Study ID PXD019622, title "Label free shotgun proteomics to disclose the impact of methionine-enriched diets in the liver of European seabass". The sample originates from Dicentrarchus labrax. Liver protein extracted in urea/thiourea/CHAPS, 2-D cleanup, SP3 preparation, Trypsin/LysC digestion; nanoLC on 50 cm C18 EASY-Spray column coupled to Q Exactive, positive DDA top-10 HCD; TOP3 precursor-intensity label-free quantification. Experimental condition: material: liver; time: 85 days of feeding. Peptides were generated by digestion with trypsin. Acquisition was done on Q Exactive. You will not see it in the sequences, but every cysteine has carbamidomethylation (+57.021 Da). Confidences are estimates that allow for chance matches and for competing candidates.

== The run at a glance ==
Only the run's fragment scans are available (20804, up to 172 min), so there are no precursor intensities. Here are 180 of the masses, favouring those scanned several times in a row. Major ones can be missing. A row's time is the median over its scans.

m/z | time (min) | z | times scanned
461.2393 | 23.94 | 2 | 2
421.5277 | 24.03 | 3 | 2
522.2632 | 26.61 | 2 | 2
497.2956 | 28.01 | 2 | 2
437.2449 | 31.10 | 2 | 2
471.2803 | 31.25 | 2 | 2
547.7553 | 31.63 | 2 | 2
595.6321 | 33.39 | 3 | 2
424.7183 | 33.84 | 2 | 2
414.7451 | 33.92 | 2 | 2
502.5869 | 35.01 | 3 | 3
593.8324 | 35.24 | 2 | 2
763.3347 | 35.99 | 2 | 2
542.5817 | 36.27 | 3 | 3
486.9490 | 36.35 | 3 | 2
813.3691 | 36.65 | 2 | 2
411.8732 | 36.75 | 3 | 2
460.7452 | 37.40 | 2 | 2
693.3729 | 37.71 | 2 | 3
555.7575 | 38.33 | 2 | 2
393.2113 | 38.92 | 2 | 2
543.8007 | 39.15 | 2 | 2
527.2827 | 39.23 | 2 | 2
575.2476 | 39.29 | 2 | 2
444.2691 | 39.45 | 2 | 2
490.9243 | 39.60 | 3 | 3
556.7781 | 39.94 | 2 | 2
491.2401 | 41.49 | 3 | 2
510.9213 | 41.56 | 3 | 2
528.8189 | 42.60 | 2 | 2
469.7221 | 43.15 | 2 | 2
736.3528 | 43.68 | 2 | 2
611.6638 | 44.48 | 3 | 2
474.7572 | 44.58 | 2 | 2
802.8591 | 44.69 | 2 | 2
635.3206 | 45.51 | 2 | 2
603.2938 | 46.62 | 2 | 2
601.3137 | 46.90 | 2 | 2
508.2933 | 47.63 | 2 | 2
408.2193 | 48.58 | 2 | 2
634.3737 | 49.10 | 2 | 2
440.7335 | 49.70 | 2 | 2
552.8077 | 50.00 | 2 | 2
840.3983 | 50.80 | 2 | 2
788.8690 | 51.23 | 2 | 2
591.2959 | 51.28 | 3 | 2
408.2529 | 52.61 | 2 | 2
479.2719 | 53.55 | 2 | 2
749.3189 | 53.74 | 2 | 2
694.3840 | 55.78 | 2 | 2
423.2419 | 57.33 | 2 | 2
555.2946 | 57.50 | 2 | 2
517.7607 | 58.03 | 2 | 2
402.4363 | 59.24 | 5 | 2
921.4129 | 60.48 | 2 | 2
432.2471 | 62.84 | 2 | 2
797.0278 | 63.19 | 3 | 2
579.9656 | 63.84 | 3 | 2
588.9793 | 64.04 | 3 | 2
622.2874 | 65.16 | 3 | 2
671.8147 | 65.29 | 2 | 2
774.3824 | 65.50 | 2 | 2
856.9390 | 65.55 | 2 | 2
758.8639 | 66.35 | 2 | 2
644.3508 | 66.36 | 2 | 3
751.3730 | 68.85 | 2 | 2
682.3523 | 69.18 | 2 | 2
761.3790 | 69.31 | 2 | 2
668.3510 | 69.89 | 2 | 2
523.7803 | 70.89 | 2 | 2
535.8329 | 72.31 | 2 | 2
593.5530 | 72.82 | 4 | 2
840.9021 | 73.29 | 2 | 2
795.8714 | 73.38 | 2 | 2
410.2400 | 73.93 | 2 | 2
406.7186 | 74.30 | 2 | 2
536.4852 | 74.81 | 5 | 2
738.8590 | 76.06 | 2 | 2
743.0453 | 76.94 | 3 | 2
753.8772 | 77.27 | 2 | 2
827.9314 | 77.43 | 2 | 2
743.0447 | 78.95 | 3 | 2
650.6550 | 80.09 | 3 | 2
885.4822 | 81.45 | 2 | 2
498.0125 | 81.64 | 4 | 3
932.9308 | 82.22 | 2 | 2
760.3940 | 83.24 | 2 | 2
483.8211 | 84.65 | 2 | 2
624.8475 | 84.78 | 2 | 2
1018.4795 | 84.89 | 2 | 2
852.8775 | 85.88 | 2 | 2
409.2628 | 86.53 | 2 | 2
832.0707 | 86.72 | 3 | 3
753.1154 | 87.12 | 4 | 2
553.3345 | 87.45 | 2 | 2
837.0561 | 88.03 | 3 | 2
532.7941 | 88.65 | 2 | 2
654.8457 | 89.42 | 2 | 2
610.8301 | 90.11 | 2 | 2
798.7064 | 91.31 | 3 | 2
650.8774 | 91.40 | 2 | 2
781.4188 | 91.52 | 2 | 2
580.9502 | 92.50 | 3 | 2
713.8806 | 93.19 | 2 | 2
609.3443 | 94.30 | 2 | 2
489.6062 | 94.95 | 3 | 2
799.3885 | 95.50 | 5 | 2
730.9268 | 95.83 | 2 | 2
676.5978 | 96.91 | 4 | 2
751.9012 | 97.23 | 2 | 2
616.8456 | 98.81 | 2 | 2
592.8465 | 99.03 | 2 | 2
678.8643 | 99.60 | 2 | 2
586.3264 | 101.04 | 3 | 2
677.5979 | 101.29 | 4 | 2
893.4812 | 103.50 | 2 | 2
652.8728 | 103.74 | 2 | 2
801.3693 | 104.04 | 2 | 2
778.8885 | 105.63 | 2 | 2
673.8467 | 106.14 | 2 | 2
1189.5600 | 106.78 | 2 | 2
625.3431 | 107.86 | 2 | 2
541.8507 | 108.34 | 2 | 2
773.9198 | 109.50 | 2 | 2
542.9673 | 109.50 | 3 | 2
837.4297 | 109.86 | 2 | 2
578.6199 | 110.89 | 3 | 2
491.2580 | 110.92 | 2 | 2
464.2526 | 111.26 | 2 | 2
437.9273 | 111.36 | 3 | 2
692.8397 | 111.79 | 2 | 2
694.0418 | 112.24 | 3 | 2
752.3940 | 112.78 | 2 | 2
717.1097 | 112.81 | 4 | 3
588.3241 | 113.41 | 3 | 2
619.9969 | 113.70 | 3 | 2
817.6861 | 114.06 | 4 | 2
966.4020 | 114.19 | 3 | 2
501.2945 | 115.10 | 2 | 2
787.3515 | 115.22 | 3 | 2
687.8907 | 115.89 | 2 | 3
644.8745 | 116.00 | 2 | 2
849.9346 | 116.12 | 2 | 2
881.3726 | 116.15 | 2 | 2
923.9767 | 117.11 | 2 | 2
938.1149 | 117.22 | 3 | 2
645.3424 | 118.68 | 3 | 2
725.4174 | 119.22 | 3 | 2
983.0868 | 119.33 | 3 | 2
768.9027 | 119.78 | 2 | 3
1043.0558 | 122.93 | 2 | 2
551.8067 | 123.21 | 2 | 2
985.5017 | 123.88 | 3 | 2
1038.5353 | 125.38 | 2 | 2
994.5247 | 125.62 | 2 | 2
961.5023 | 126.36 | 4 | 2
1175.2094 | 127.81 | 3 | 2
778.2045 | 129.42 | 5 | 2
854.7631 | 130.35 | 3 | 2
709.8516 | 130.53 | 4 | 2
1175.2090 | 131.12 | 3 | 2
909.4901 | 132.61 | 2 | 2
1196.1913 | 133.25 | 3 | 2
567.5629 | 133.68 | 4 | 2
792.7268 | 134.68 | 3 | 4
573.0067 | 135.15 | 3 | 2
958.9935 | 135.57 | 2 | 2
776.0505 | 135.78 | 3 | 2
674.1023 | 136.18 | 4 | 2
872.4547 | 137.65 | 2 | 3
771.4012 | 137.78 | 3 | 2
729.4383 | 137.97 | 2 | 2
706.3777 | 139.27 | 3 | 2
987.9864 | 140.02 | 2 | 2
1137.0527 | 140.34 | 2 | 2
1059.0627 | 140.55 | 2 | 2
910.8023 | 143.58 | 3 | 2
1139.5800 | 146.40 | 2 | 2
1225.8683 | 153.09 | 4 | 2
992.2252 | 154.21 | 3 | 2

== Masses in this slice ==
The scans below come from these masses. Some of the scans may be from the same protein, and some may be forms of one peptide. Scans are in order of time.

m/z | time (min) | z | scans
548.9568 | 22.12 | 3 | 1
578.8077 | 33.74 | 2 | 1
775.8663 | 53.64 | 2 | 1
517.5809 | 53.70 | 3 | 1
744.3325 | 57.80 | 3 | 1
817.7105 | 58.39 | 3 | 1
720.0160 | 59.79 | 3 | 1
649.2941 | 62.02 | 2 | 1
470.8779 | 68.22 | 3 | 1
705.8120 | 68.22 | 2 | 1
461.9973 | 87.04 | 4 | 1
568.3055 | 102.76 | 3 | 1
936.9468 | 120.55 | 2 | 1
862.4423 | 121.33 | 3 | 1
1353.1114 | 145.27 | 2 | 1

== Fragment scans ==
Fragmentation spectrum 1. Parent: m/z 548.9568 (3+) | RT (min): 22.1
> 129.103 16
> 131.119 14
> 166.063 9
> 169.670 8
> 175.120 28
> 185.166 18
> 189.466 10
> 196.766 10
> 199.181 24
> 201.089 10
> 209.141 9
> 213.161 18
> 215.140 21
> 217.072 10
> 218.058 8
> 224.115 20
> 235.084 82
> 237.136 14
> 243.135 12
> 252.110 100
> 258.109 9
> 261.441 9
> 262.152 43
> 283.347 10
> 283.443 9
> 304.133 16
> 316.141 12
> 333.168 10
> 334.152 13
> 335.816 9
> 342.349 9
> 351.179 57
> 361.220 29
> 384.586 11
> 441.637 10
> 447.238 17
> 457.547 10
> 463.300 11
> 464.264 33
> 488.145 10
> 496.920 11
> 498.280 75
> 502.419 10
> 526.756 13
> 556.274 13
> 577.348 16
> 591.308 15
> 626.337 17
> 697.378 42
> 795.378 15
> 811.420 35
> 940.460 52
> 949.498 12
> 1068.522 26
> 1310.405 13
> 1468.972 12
Potential peptides: {"NHVILQENAQHVSR": "very high"}
Fragment ions:
* 175.120 = y1
* 185.166 = int VI-CO
* 209.141 = int HV-CO
* 213.161 = int VI
* 224.115 = a2
* 235.084 = b2-NH3
* 237.136 = int HV
* 252.110 = b2
* 258.109 = int QE
* 262.152 = y2
* 333.168 = b3-H2O
* 334.152 = b3-NH3
* 351.179 = b3
* 361.220 = y3
* 447.238 = b4-NH3
* 464.264 = b4
* 498.280 = y4
* 577.348 = b5
* 591.308 = y10^2
* 626.337 = y5
* 697.378 = y6
* 811.420 = y7
* 940.460 = y8
* 1068.522 = y9

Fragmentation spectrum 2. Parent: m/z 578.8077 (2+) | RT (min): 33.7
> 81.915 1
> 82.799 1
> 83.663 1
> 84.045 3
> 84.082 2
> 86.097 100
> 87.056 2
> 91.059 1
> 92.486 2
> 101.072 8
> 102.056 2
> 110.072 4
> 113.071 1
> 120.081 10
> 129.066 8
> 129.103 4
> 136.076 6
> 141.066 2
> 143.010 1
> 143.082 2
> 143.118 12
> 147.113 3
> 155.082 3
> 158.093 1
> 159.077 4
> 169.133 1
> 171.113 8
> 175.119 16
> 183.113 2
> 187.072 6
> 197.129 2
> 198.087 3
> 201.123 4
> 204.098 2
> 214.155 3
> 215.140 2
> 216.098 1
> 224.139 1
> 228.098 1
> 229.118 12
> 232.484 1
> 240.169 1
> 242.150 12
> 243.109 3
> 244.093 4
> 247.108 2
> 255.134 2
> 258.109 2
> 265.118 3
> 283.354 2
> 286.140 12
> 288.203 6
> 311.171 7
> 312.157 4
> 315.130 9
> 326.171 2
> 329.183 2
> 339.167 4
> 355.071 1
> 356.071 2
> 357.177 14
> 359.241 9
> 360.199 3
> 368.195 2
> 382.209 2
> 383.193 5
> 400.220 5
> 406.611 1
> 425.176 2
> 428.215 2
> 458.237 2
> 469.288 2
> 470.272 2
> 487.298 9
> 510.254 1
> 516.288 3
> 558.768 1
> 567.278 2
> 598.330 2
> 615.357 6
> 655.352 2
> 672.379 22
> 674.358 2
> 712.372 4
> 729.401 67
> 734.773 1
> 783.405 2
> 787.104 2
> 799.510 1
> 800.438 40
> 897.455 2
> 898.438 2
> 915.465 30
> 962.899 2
Potential peptides: {"AGLDAGGQQALR": "very high"}
Fragment ions:
* 84.045 = imm. Q-NH3
* 86.097 = imm. L/I
* 101.072 = a2
* 129.066 = b2
* 143.118 = int GL-CO
* 158.093 = y1-NH3
* 159.077 = int DA-CO
* 171.113 = int GL
* 175.119 = y1
* 187.072 = int DA
* 201.123 = int LD-CO
* 214.155 = a3
* 224.139 = b3-H2O
* 229.118 = int LD
* 242.150 = b3
* 243.109 = int GGQ
* 244.093 = int DAG
* 286.140 = int GLD
* 288.203 = y2
* 329.183 = a4
* 339.167 = b4-H2O
* 357.177 = b4
* 359.241 = y3
* 400.220 = a5
* 428.215 = b5
* 458.237 = y9^2
* 469.288 = y4-H2O
* 470.272 = y4-NH3
* 487.298 = y4
* 598.330 = y5-NH3
* 615.357 = y5
* 655.352 = y6-NH3
* 672.379 = y6
* 712.372 = y7-NH3
* 729.401 = y7
* 783.405 = y8-NH3
* 800.438 = y8
* 897.455 = y9-H2O
* 898.438 = y9-NH3
* 915.465 = y9

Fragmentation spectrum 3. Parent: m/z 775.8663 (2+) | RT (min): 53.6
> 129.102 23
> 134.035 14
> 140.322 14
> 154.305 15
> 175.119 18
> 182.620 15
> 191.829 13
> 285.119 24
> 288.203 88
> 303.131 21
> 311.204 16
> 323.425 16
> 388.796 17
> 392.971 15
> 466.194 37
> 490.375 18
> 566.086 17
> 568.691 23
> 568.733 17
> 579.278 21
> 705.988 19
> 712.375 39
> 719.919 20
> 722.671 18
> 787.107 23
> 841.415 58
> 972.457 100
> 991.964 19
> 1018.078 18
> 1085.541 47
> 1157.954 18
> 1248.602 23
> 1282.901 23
Potential peptides: {"SSQYLMETAHDLR": "very high"}
Fragment ions:
* 175.119 = y1
* 285.119 = b3-H2O
* 288.203 = y2
* 303.131 = b3
* 466.194 = b4
* 579.278 = b5
* 712.375 = y6
* 841.415 = y7
* 972.457 = y8
* 1085.541 = y9
* 1248.602 = y10

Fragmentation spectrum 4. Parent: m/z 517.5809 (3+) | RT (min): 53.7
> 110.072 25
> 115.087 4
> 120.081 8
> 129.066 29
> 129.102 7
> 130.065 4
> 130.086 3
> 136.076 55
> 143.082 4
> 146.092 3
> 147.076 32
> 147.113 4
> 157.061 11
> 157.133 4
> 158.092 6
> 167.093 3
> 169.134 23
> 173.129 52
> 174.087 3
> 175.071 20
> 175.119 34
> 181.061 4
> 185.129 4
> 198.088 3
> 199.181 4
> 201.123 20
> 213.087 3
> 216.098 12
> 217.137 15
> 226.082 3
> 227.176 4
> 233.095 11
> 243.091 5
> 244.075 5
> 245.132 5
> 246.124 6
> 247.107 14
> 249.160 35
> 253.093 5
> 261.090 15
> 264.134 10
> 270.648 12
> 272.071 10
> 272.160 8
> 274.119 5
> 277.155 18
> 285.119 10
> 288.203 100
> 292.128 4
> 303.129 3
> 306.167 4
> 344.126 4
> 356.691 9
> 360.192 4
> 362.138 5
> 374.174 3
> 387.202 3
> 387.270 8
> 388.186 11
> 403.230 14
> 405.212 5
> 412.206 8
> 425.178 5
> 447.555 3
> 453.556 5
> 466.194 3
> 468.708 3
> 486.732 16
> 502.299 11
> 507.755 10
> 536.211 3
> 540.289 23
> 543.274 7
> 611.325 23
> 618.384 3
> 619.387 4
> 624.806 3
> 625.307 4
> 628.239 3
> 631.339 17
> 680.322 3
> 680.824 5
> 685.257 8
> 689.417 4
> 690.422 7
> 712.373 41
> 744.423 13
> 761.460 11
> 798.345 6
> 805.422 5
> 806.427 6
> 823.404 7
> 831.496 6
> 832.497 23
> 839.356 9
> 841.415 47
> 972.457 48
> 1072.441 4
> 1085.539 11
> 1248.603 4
The same neutral mass as scan 3, in a different charge state and at about the same time. Shared peaks include scan 3's b4, y1, y2, y6, y7, y8, y9 and y10.
Potential peptides: {"SSQYLMETAHDLR": "very high"}
Fragment ions:
* 110.072 = imm. H
* 136.076 = imm. Y
* 147.076 = a2
* 157.061 = b2-H2O
* 158.092 = y1-NH3
* 175.071 = b2
* 175.119 = y1
* 198.088 = int SQ-H2O
* 216.098 = int SQ
* 217.137 = int LM-CO
* 233.095 = int ME-CO
* 245.132 = int LM
* 249.160 = int YL-CO
* 253.093 = int HD
* 261.090 = int ME
* 264.134 = int QY-CO
* 270.648 = y4^2
* 277.155 = int YL
* 285.119 = b3-H2O
* 288.203 = y2
* 292.128 = int QY
* 303.129 = b3
* 306.167 = y5^2
* 344.126 = int MET-H2O
* 356.691 = y6^2
* 362.138 = int MET
* 374.174 = int LME
* 403.230 = y3
* 405.212 = int QYL
* 412.206 = y7-H2O^2
* 425.178 = int TAHD
* 466.194 = b4
* 486.732 = y8^2
* 540.289 = y4
* 543.274 = y9^2
* 611.325 = y5
* 624.806 = y10^2
* 625.307 = y10^2+i
* 680.322 = y11-NH3^2
* 680.824 = y11-NH3^2+i
* 712.373 = y6
* 823.404 = y7-H2O
* 839.356 = b7
* 841.415 = y7
* 972.457 = y8
* 1085.539 = y9
* 1248.603 = y10
Probable second peptide in the scan: SIAAATSALVK (2+, m/z 516.31): y1 147.113, b2 201.123, b3 272.160, y6 618.384, y7 689.417, y9 831.496

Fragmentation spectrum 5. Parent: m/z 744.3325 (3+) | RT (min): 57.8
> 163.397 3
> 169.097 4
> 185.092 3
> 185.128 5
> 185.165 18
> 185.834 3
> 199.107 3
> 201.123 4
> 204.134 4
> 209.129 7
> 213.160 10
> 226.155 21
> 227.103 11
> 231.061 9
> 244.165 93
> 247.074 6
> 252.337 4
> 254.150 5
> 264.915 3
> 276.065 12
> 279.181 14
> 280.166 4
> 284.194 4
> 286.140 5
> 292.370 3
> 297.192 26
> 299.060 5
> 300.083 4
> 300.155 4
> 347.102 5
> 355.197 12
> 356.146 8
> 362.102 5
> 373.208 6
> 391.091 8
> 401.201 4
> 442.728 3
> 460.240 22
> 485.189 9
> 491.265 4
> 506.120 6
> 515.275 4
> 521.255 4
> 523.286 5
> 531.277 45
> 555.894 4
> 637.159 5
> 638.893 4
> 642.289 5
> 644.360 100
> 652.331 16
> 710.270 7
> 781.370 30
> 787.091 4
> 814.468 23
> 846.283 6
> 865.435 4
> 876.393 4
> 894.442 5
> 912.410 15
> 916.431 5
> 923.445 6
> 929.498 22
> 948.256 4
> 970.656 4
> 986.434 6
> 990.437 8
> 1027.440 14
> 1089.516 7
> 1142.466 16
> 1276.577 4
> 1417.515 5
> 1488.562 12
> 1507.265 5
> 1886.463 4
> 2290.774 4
Potential peptides: {"KPAPEEEMDDCDAVLASEPK": "very high"}
Fragment ions:
* 169.097 = int PA
* 185.128 = int LA
* 185.165 = int VL-CO
* 199.107 = int PE-CO
* 209.129 = b2-NH3
* 213.160 = int VL
* 226.155 = b2
* 227.103 = int PE
* 231.061 = int DD
* 244.165 = y2
* 247.074 = int MD
* 276.065 = int DC
* 279.181 = b3-H2O
* 280.166 = b3-NH3
* 284.194 = int AVL
* 286.140 = int DAV
* 297.192 = b3
* 347.102 = int CDA
* 355.197 = y3-H2O
* 356.146 = int PEE
* 362.102 = int MDD
* 373.208 = y3
* 391.091 = int DDC
* 401.201 = int LASE
* 460.240 = y4
* 485.189 = int PEEE
* 506.120 = int DDCD
* 523.286 = b5
* 531.277 = y5
* 644.360 = y6
* 652.331 = b6
* 781.370 = b7
* 814.468 = y8
* 912.410 = b8
* 929.498 = y9
* 1027.440 = b9
* 1089.516 = y10
* 1142.466 = b10
* 1417.515 = b12
* 1488.562 = b13

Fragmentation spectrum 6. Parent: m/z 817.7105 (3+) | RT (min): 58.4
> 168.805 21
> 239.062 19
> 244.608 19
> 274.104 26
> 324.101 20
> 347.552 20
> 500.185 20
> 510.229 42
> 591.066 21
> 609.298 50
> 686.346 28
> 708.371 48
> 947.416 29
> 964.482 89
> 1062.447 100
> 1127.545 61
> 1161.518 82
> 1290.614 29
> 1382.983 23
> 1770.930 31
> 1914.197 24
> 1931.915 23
Potential peptides: {"DTGVHVVAGAGYYVDCTHTEATK": "high"}
Fragment ions:
* 274.104 = b3
* 510.229 = b5
* 609.298 = b6
* 686.346 = y6
* 708.371 = b7
* 947.416 = y8
* 964.482 = b11
* 1062.447 = y9
* 1127.545 = b12
* 1161.518 = y10
* 1290.614 = b13

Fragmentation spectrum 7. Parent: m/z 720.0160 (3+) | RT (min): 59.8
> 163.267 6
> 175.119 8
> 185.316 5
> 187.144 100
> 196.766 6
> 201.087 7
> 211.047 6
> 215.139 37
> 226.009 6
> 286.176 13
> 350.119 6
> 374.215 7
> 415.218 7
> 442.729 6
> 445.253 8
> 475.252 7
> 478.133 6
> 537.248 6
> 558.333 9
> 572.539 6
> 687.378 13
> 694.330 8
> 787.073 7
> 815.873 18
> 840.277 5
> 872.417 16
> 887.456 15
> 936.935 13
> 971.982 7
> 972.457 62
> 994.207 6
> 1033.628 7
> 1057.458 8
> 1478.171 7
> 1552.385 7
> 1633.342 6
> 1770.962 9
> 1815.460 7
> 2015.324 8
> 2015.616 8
Potential peptides: {"TLAEINENRDDAEELAAQR": "very high"}
Fragment ions:
* 175.119 = y1
* 187.144 = a2
* 201.087 = int AE
* 215.139 = b2
* 286.176 = b3
* 374.215 = y3
* 415.218 = b4
* 445.253 = y4
* 558.333 = y5
* 687.378 = y6
* 694.330 = y12^2
* 815.873 = y14^2
* 872.417 = y15^2
* 887.456 = y8
* 936.935 = y16^2
* 972.457 = y17^2

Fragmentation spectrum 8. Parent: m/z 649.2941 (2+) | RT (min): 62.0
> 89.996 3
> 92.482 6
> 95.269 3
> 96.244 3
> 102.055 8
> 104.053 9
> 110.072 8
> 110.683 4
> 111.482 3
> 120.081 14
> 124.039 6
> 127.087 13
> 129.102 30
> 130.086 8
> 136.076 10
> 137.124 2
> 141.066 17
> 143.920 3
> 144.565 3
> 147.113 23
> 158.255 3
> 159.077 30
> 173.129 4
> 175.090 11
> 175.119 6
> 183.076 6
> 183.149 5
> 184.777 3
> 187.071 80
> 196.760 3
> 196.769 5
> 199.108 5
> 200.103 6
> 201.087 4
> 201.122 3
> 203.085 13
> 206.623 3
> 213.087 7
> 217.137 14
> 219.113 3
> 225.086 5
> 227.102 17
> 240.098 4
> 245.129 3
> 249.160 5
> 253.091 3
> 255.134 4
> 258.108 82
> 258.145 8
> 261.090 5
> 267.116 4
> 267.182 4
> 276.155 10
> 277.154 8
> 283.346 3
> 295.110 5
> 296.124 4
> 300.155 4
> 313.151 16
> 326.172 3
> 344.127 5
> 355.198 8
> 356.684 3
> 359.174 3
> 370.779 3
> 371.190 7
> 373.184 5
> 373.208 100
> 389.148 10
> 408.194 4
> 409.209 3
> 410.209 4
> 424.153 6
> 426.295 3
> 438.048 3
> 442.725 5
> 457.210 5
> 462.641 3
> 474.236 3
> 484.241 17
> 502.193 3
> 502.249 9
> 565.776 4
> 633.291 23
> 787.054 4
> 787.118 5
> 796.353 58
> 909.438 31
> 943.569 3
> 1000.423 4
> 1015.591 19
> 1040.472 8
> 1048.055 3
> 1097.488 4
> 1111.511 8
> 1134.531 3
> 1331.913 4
Potential peptides: {"GEAMIYMEPEK": "very high"}
Fragment ions:
* 102.055 = imm. E
* 104.053 = imm. M
* 129.102 = y1-H2O
* 130.086 = y1-NH3
* 136.076 = imm. Y
* 147.113 = y1
* 159.077 = a2
* 175.090 = int AM-CO
* 183.076 = int EA-H2O
* 187.071 = b2
* 199.108 = int EP-CO
* 201.087 = int EA
* 203.085 = int AM
* 227.102 = int EP
* 240.098 = b3-H2O
* 249.160 = int IY-CO
* 258.108 = b3
* 258.145 = y2-H2O
* 261.090 = int ME
* 267.116 = int YM-CO
* 276.155 = y2
* 277.154 = int IY
* 295.110 = int YM
* 355.198 = y3-H2O
* 373.208 = y3
* 389.148 = b4
* 408.194 = int MIY
* 424.153 = int YME
* 484.241 = y4-H2O
* 502.249 = y4
* 633.291 = y5
* 796.353 = y6
* 909.438 = y7
* 1040.472 = y8
* 1111.511 = y9

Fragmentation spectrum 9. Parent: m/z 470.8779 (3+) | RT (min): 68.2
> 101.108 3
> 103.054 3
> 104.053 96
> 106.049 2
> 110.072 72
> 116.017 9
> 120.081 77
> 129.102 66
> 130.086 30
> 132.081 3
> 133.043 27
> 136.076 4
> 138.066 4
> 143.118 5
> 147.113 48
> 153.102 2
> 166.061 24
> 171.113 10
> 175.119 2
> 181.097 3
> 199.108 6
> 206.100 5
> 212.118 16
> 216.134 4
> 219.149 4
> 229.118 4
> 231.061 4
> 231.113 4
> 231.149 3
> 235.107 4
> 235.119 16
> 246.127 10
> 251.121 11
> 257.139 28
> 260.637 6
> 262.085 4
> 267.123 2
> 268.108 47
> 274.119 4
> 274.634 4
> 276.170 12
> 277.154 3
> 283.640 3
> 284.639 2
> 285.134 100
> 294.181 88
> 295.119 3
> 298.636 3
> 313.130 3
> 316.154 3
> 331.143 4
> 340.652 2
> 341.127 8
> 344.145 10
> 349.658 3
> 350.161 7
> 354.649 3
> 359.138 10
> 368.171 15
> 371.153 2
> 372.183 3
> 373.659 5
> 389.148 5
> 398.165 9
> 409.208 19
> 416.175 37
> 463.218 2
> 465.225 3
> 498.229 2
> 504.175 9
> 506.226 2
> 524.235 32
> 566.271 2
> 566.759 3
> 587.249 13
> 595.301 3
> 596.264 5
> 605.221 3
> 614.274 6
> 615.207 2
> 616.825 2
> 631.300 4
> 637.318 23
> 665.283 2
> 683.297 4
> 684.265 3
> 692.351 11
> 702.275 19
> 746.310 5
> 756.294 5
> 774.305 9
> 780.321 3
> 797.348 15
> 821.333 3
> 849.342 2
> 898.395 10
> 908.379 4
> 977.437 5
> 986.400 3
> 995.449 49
Potential peptides: {"MFHPTCLDDFK": "very high"}
Fragment ions:
* 101.108 = imm. K
* 104.053 = imm. M
* 110.072 = imm. H
* 120.081 = imm. F
* 129.102 = y1-H2O
* 130.086 = y1-NH3
* 133.043 = imm. C(cam)
* 147.113 = y1
* 171.113 = int PT-CO
* 181.097 = int PT-H2O
* 199.108 = int PT
* 229.118 = int LD
* 231.061 = int DD
* 235.119 = int HP
* 246.127 = int CL-CO
* 251.121 = a2
* 257.139 = int FH-CO
* 262.085 = int TC
* 274.119 = int CL
* 276.170 = y2-H2O
* 277.154 = y2-NH3
* 285.134 = int FH
* 294.181 = y2
* 298.636 = b5-H2O^2
* 341.127 = int PTC-H2O
* 344.145 = int LDD
* 359.138 = int PTC
* 389.148 = int CLD
* 398.165 = b3-H2O
* 409.208 = y3
* 416.175 = b3
* 498.229 = y8^2
* 504.175 = int CLDD
* 506.226 = y4-H2O
* 524.235 = y4
* 566.759 = y9^2
* 587.249 = int PTCLD
* 596.264 = b5-H2O
* 614.274 = b5
* 637.318 = y5
* 702.275 = int PTCLDD
* 746.310 = a6
* 756.294 = b6-H2O
* 774.305 = b6
* 780.321 = y6-NH3
* 797.348 = y6
* 898.395 = y7
* 977.437 = y8-H2O
* 995.449 = y8

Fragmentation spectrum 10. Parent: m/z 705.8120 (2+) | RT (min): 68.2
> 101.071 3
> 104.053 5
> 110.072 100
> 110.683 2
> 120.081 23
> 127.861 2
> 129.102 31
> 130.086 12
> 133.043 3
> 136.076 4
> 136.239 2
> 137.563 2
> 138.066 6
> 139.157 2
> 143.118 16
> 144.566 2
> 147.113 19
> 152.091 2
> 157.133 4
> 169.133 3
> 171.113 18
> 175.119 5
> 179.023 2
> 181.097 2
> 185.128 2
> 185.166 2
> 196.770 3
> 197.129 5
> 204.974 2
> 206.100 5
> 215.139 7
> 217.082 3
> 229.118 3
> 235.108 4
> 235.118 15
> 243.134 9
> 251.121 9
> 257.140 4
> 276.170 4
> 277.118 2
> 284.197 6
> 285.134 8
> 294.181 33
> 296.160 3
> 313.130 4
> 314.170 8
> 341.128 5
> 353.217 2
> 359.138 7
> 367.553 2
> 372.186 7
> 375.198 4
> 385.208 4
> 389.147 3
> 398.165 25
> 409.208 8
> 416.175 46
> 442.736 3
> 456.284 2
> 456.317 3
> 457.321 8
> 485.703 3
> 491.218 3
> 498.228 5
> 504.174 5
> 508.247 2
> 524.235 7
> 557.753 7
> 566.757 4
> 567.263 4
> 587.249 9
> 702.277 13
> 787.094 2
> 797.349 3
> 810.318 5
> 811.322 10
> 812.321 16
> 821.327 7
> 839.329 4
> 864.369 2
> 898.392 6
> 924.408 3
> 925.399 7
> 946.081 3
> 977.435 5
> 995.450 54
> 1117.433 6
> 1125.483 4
The same neutral mass as scan 9, at another charge and at about the same time. Shared peaks include scan 9's y2, y3, y4, y6, y7, y8, y8^2 and y9^2.
Potential peptides: {"MFHPTCLDDFK": "very high"}
Fragment ions:
* 104.053 = imm. M
* 110.072 = imm. H
* 120.081 = imm. F
* 129.102 = y1-H2O
* 130.086 = y1-NH3
* 133.043 = imm. C(cam)
* 147.113 = y1
* 229.118 = int LD
* 235.118 = int HP
* 251.121 = a2
* 257.140 = int FH-CO
* 276.170 = y2-H2O
* 285.134 = int FH
* 294.181 = y2
* 341.128 = int PTC-H2O
* 359.138 = int PTC
* 389.147 = int CLD
* 398.165 = b3-H2O
* 409.208 = y3
* 416.175 = b3
* 498.228 = y8^2
* 504.174 = int CLDD
* 524.235 = y4
* 557.753 = y9-H2O^2
* 566.757 = y9^2
* 567.263 = y9^2+i
* 587.249 = int PTCLD
* 702.277 = int PTCLDD
* 797.349 = y6
* 898.392 = y7
* 977.435 = y8-H2O
* 995.450 = y8
* 1117.433 = b9

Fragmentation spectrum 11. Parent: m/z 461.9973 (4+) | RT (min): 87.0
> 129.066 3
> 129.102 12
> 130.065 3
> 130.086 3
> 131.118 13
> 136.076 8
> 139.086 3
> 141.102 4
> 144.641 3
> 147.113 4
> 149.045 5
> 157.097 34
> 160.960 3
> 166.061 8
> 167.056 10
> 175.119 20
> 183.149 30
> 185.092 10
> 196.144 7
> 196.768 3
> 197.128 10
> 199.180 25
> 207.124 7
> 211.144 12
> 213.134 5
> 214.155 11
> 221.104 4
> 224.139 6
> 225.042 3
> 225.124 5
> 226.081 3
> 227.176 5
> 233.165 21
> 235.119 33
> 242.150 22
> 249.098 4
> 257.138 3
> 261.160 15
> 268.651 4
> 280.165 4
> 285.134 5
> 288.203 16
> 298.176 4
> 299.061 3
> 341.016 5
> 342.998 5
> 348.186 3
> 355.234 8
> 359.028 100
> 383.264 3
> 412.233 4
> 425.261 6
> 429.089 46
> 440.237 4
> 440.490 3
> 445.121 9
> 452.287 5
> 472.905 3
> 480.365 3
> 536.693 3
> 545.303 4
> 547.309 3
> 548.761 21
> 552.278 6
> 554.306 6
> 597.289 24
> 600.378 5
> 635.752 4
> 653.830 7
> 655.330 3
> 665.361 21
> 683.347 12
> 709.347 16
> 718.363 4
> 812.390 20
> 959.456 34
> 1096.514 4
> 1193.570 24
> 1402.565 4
Potential peptides: {"SPLLQLPHFEEEHLR": "very high"}
Fragment ions:
* 157.097 = a2
* 175.119 = y1
* 185.092 = b2
* 213.134 = y3^2
* 268.651 = y4-H2O^2
* 280.165 = b3-H2O
* 288.203 = y2
* 298.176 = b3
* 355.234 = int LLQ
* 425.261 = y3
* 440.237 = y14^4
* 440.490 = y14^4+i
* 452.287 = int PLLQ
* 548.761 = y8^2
* 554.306 = y4
* 597.289 = y9^2
* 653.830 = y10^2
* 683.347 = y5
* 709.347 = y11-NH3^2
* 812.390 = y6
* 959.456 = y7
* 1096.514 = y8
* 1193.570 = y9

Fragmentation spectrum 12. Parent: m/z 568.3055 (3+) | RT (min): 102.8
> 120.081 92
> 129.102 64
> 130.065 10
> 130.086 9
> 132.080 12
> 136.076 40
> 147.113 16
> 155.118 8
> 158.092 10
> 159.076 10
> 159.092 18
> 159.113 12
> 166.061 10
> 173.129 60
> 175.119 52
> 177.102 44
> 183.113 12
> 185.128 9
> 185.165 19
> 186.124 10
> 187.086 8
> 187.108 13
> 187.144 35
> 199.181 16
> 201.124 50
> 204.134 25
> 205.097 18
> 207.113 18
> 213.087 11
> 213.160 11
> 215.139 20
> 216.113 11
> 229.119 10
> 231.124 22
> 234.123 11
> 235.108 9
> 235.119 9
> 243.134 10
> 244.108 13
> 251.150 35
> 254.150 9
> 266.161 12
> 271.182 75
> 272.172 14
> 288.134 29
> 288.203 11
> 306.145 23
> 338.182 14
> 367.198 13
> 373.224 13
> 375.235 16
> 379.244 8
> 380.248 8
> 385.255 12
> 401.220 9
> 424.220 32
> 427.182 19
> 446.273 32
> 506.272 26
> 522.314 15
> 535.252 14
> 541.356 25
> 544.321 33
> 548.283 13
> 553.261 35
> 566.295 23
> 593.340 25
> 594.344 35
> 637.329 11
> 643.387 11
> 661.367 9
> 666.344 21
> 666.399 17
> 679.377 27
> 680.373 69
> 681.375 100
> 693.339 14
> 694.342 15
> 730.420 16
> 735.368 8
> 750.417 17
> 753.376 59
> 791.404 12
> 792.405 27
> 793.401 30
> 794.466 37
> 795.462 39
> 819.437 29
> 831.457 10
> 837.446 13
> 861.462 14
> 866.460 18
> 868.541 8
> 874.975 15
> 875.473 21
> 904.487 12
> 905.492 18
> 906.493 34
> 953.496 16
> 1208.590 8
Potential peptides: {"LHSLDLASLSLEGYGK": "very high"}
Fragment ions:
* 129.102 = y1-H2O
* 130.086 = y1-NH3
* 136.076 = imm. Y
* 147.113 = y1
* 186.124 = y2-H2O
* 187.108 = y2-NH3
* 204.134 = y2
* 251.150 = b2
* 338.182 = b3
* 367.198 = y3
* 424.220 = y4
* 535.252 = y5-H2O
* 548.283 = b5-H2O
* 553.261 = y5
* 566.295 = b5
* 661.367 = b6-H2O
* 666.344 = y6
* 679.377 = b6
* 735.368 = y7-H2O
* 750.417 = b7
* 753.376 = y7
* 819.437 = b8-H2O
* 837.446 = b8
* 866.460 = y8
* 953.496 = y9

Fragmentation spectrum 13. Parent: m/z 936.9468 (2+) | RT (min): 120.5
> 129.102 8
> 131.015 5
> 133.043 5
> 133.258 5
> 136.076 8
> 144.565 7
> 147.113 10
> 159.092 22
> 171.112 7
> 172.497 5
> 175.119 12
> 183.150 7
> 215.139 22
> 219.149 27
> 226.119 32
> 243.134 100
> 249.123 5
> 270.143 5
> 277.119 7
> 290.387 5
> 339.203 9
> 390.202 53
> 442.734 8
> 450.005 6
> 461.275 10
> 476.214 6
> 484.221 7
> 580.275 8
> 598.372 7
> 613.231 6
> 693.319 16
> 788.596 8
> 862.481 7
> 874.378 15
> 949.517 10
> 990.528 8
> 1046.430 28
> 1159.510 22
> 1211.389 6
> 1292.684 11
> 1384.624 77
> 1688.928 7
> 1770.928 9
Potential peptides: {"LEFVPQLGDMYSCSVK": "very high"}
Fragment ions:
* 129.102 = y1-H2O
* 133.043 = imm. C(cam)
* 136.076 = imm. Y
* 147.113 = y1
* 171.112 = int LG
* 215.139 = a2
* 226.119 = int PQ
* 243.134 = b2
* 249.123 = int EF-CO
* 277.119 = int EF
* 339.203 = int PQL
* 390.202 = b3
* 476.214 = y4-NH3
* 580.275 = y5
* 874.378 = y7
* 1046.430 = y9
* 1159.510 = y10
* 1384.624 = y12

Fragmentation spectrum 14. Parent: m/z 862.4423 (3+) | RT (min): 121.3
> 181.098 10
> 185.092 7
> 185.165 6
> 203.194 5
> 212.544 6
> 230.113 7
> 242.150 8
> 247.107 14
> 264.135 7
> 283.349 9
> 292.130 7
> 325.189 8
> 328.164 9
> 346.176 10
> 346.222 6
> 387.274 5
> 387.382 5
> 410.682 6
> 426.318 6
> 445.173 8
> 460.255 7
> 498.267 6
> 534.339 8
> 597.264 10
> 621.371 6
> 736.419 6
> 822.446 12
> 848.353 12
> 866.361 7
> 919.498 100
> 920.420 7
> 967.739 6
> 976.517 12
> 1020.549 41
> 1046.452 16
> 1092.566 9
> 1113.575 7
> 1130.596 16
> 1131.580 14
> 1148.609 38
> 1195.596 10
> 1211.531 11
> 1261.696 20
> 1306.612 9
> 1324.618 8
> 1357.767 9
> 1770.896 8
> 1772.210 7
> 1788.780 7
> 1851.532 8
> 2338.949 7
Potential peptides: {"QYSTGQSNPTFLIQTPSNSFVLR": "very high"}
Fragment ions:
* 185.092 = int PS
* 230.113 = int QT
* 242.150 = int IQ
* 264.135 = a2
* 292.130 = b2
* 328.164 = int PTF-H2O
* 346.176 = int PTF
* 387.274 = y3
* 460.255 = y8^2
* 534.339 = y4
* 621.371 = y5
* 822.446 = y7
* 848.353 = b8-H2O
* 866.361 = b8
* 919.498 = y8
* 1020.549 = y9
* 1046.452 = b10-H2O
* 1130.596 = y10-H2O
* 1131.580 = y10-NH3
* 1148.609 = y10
* 1211.531 = b11
* 1261.696 = y11
* 1306.612 = b12-H2O
* 1324.618 = b12
* 1357.767 = y12-NH3

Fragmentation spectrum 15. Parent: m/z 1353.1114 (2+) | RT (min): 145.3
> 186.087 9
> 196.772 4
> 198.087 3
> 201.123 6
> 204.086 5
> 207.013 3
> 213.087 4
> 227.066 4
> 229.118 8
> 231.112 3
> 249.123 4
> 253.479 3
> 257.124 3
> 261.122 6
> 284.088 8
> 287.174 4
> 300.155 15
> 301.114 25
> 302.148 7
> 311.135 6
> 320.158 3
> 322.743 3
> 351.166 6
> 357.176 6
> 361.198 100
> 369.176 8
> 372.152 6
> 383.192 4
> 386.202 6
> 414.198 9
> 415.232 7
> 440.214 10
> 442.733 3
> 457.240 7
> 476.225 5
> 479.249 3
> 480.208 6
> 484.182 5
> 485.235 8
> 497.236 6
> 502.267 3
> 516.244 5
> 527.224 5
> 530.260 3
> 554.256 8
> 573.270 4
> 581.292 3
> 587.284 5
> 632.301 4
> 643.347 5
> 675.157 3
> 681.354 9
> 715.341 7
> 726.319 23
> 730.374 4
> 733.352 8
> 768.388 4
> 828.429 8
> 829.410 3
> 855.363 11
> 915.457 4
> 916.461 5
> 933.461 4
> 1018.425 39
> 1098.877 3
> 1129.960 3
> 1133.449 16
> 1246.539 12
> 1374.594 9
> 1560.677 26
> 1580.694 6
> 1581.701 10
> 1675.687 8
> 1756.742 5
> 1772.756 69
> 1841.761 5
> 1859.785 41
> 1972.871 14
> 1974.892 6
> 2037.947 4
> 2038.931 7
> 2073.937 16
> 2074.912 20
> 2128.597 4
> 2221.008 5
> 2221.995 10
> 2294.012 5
Potential peptides: {"GQDLAFTLSPDWQIDYESYDWR": "very high"}
Fragment ions:
* 186.087 = b2
* 201.123 = int LS
* 213.087 = int PD
* 229.118 = int DL
* 231.112 = int FT-H2O
* 249.123 = int FT
* 284.088 = b3-NH3
* 300.155 = int DLA
* 301.114 = b3
* 302.148 = int AFT-H2O
* 320.158 = int AFT
* 357.176 = int QDL
* 361.198 = y2
* 386.202 = a4
* 414.198 = b4
* 457.240 = a5
* 476.225 = y3
* 485.235 = b5
* 527.224 = int PDWQ
* 632.301 = b6
* 715.341 = b7-H2O
* 726.319 = y5
* 733.352 = b7
* 828.429 = b8-H2O
* 829.410 = b8-NH3
* 855.363 = y6
* 915.457 = b9-H2O
* 933.461 = b9
* 1018.425 = y7
* 1133.449 = y8
* 1246.539 = y9
* 1374.594 = y10
* 1560.677 = y11
* 1675.687 = y12
* 1772.756 = y13
* 1841.761 = y14-H2O
* 1859.785 = y14
* 1972.871 = y15

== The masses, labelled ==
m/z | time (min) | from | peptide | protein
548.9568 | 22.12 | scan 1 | NHVILQENAQHVSR | cwf19l1
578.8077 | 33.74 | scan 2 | AGLDAGGQQALR | Myoglobin (A0A8C4ER11)
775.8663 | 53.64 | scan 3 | SSQYLMETAHDLR | Leucine--tRNA ligase, cytoplasmic (A0A8C4GK88)
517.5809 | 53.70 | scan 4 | SSQYLMETAHDLR | Leucine--tRNA ligase, cytoplasmic (A0A8C4GK88)
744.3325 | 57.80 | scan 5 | KPAPEEEMDDCDAVLASEPK | eef1g
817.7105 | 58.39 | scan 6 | DTGVHVVAGAGYYVDCTHTEATK | N-acetyltaurine hydrolase (A0A8C4HB12)
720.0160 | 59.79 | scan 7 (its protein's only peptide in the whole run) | TLAEINENRDDAEELAAQR | Dynein cytoplasmic 1 intermediate chain 2 (A0A8C4ISQ6) (rests on one peptide)
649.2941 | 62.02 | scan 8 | GEAMIYMEPEK | Leucine--tRNA ligase, cytoplasmic (A0A8C4GK88)
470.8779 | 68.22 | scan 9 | MFHPTCLDDFK | glutathione transferase (A0A8C4HZ74)
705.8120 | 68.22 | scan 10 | MFHPTCLDDFK | glutathione transferase (A0A8C4HZ74)
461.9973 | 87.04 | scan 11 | SPLLQLPHFEEEHLR | sec63
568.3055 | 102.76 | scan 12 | LHSLDLASLSLEGYGK | ACAD11
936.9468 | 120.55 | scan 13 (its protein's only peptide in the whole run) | LEFVPQLGDMYSCSVK | Dila-DAA (rests on one peptide)
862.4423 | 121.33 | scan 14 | QYSTGQSNPTFLIQTPSNSFVLR | ACAD11
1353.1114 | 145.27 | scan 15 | GQDLAFTLSPDWQIDYESYDWR | eef1g

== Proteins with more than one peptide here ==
- Scans 3, 4 and 8: 2 peptides of Leucine--tRNA ligase, cytoplasmic (LOC127363473, A0A8C4GK88). These scans cover residues 619-629 and 1015-1027 of its 1293 residues.
- Scans 5 and 15: 2 peptides of Eukaryotic translation elongation factor 1 gamma (eef1g, A0A8C4F435). These scans cover residues 259-278 and 382-403 of its 440 residues.
- Scans 12 and 14: 2 peptides of Acyl-CoA dehydrogenase family member 11 (ACAD11, E6ZIY7). These scans cover residues 39-61 and 147-162 of its 788 residues.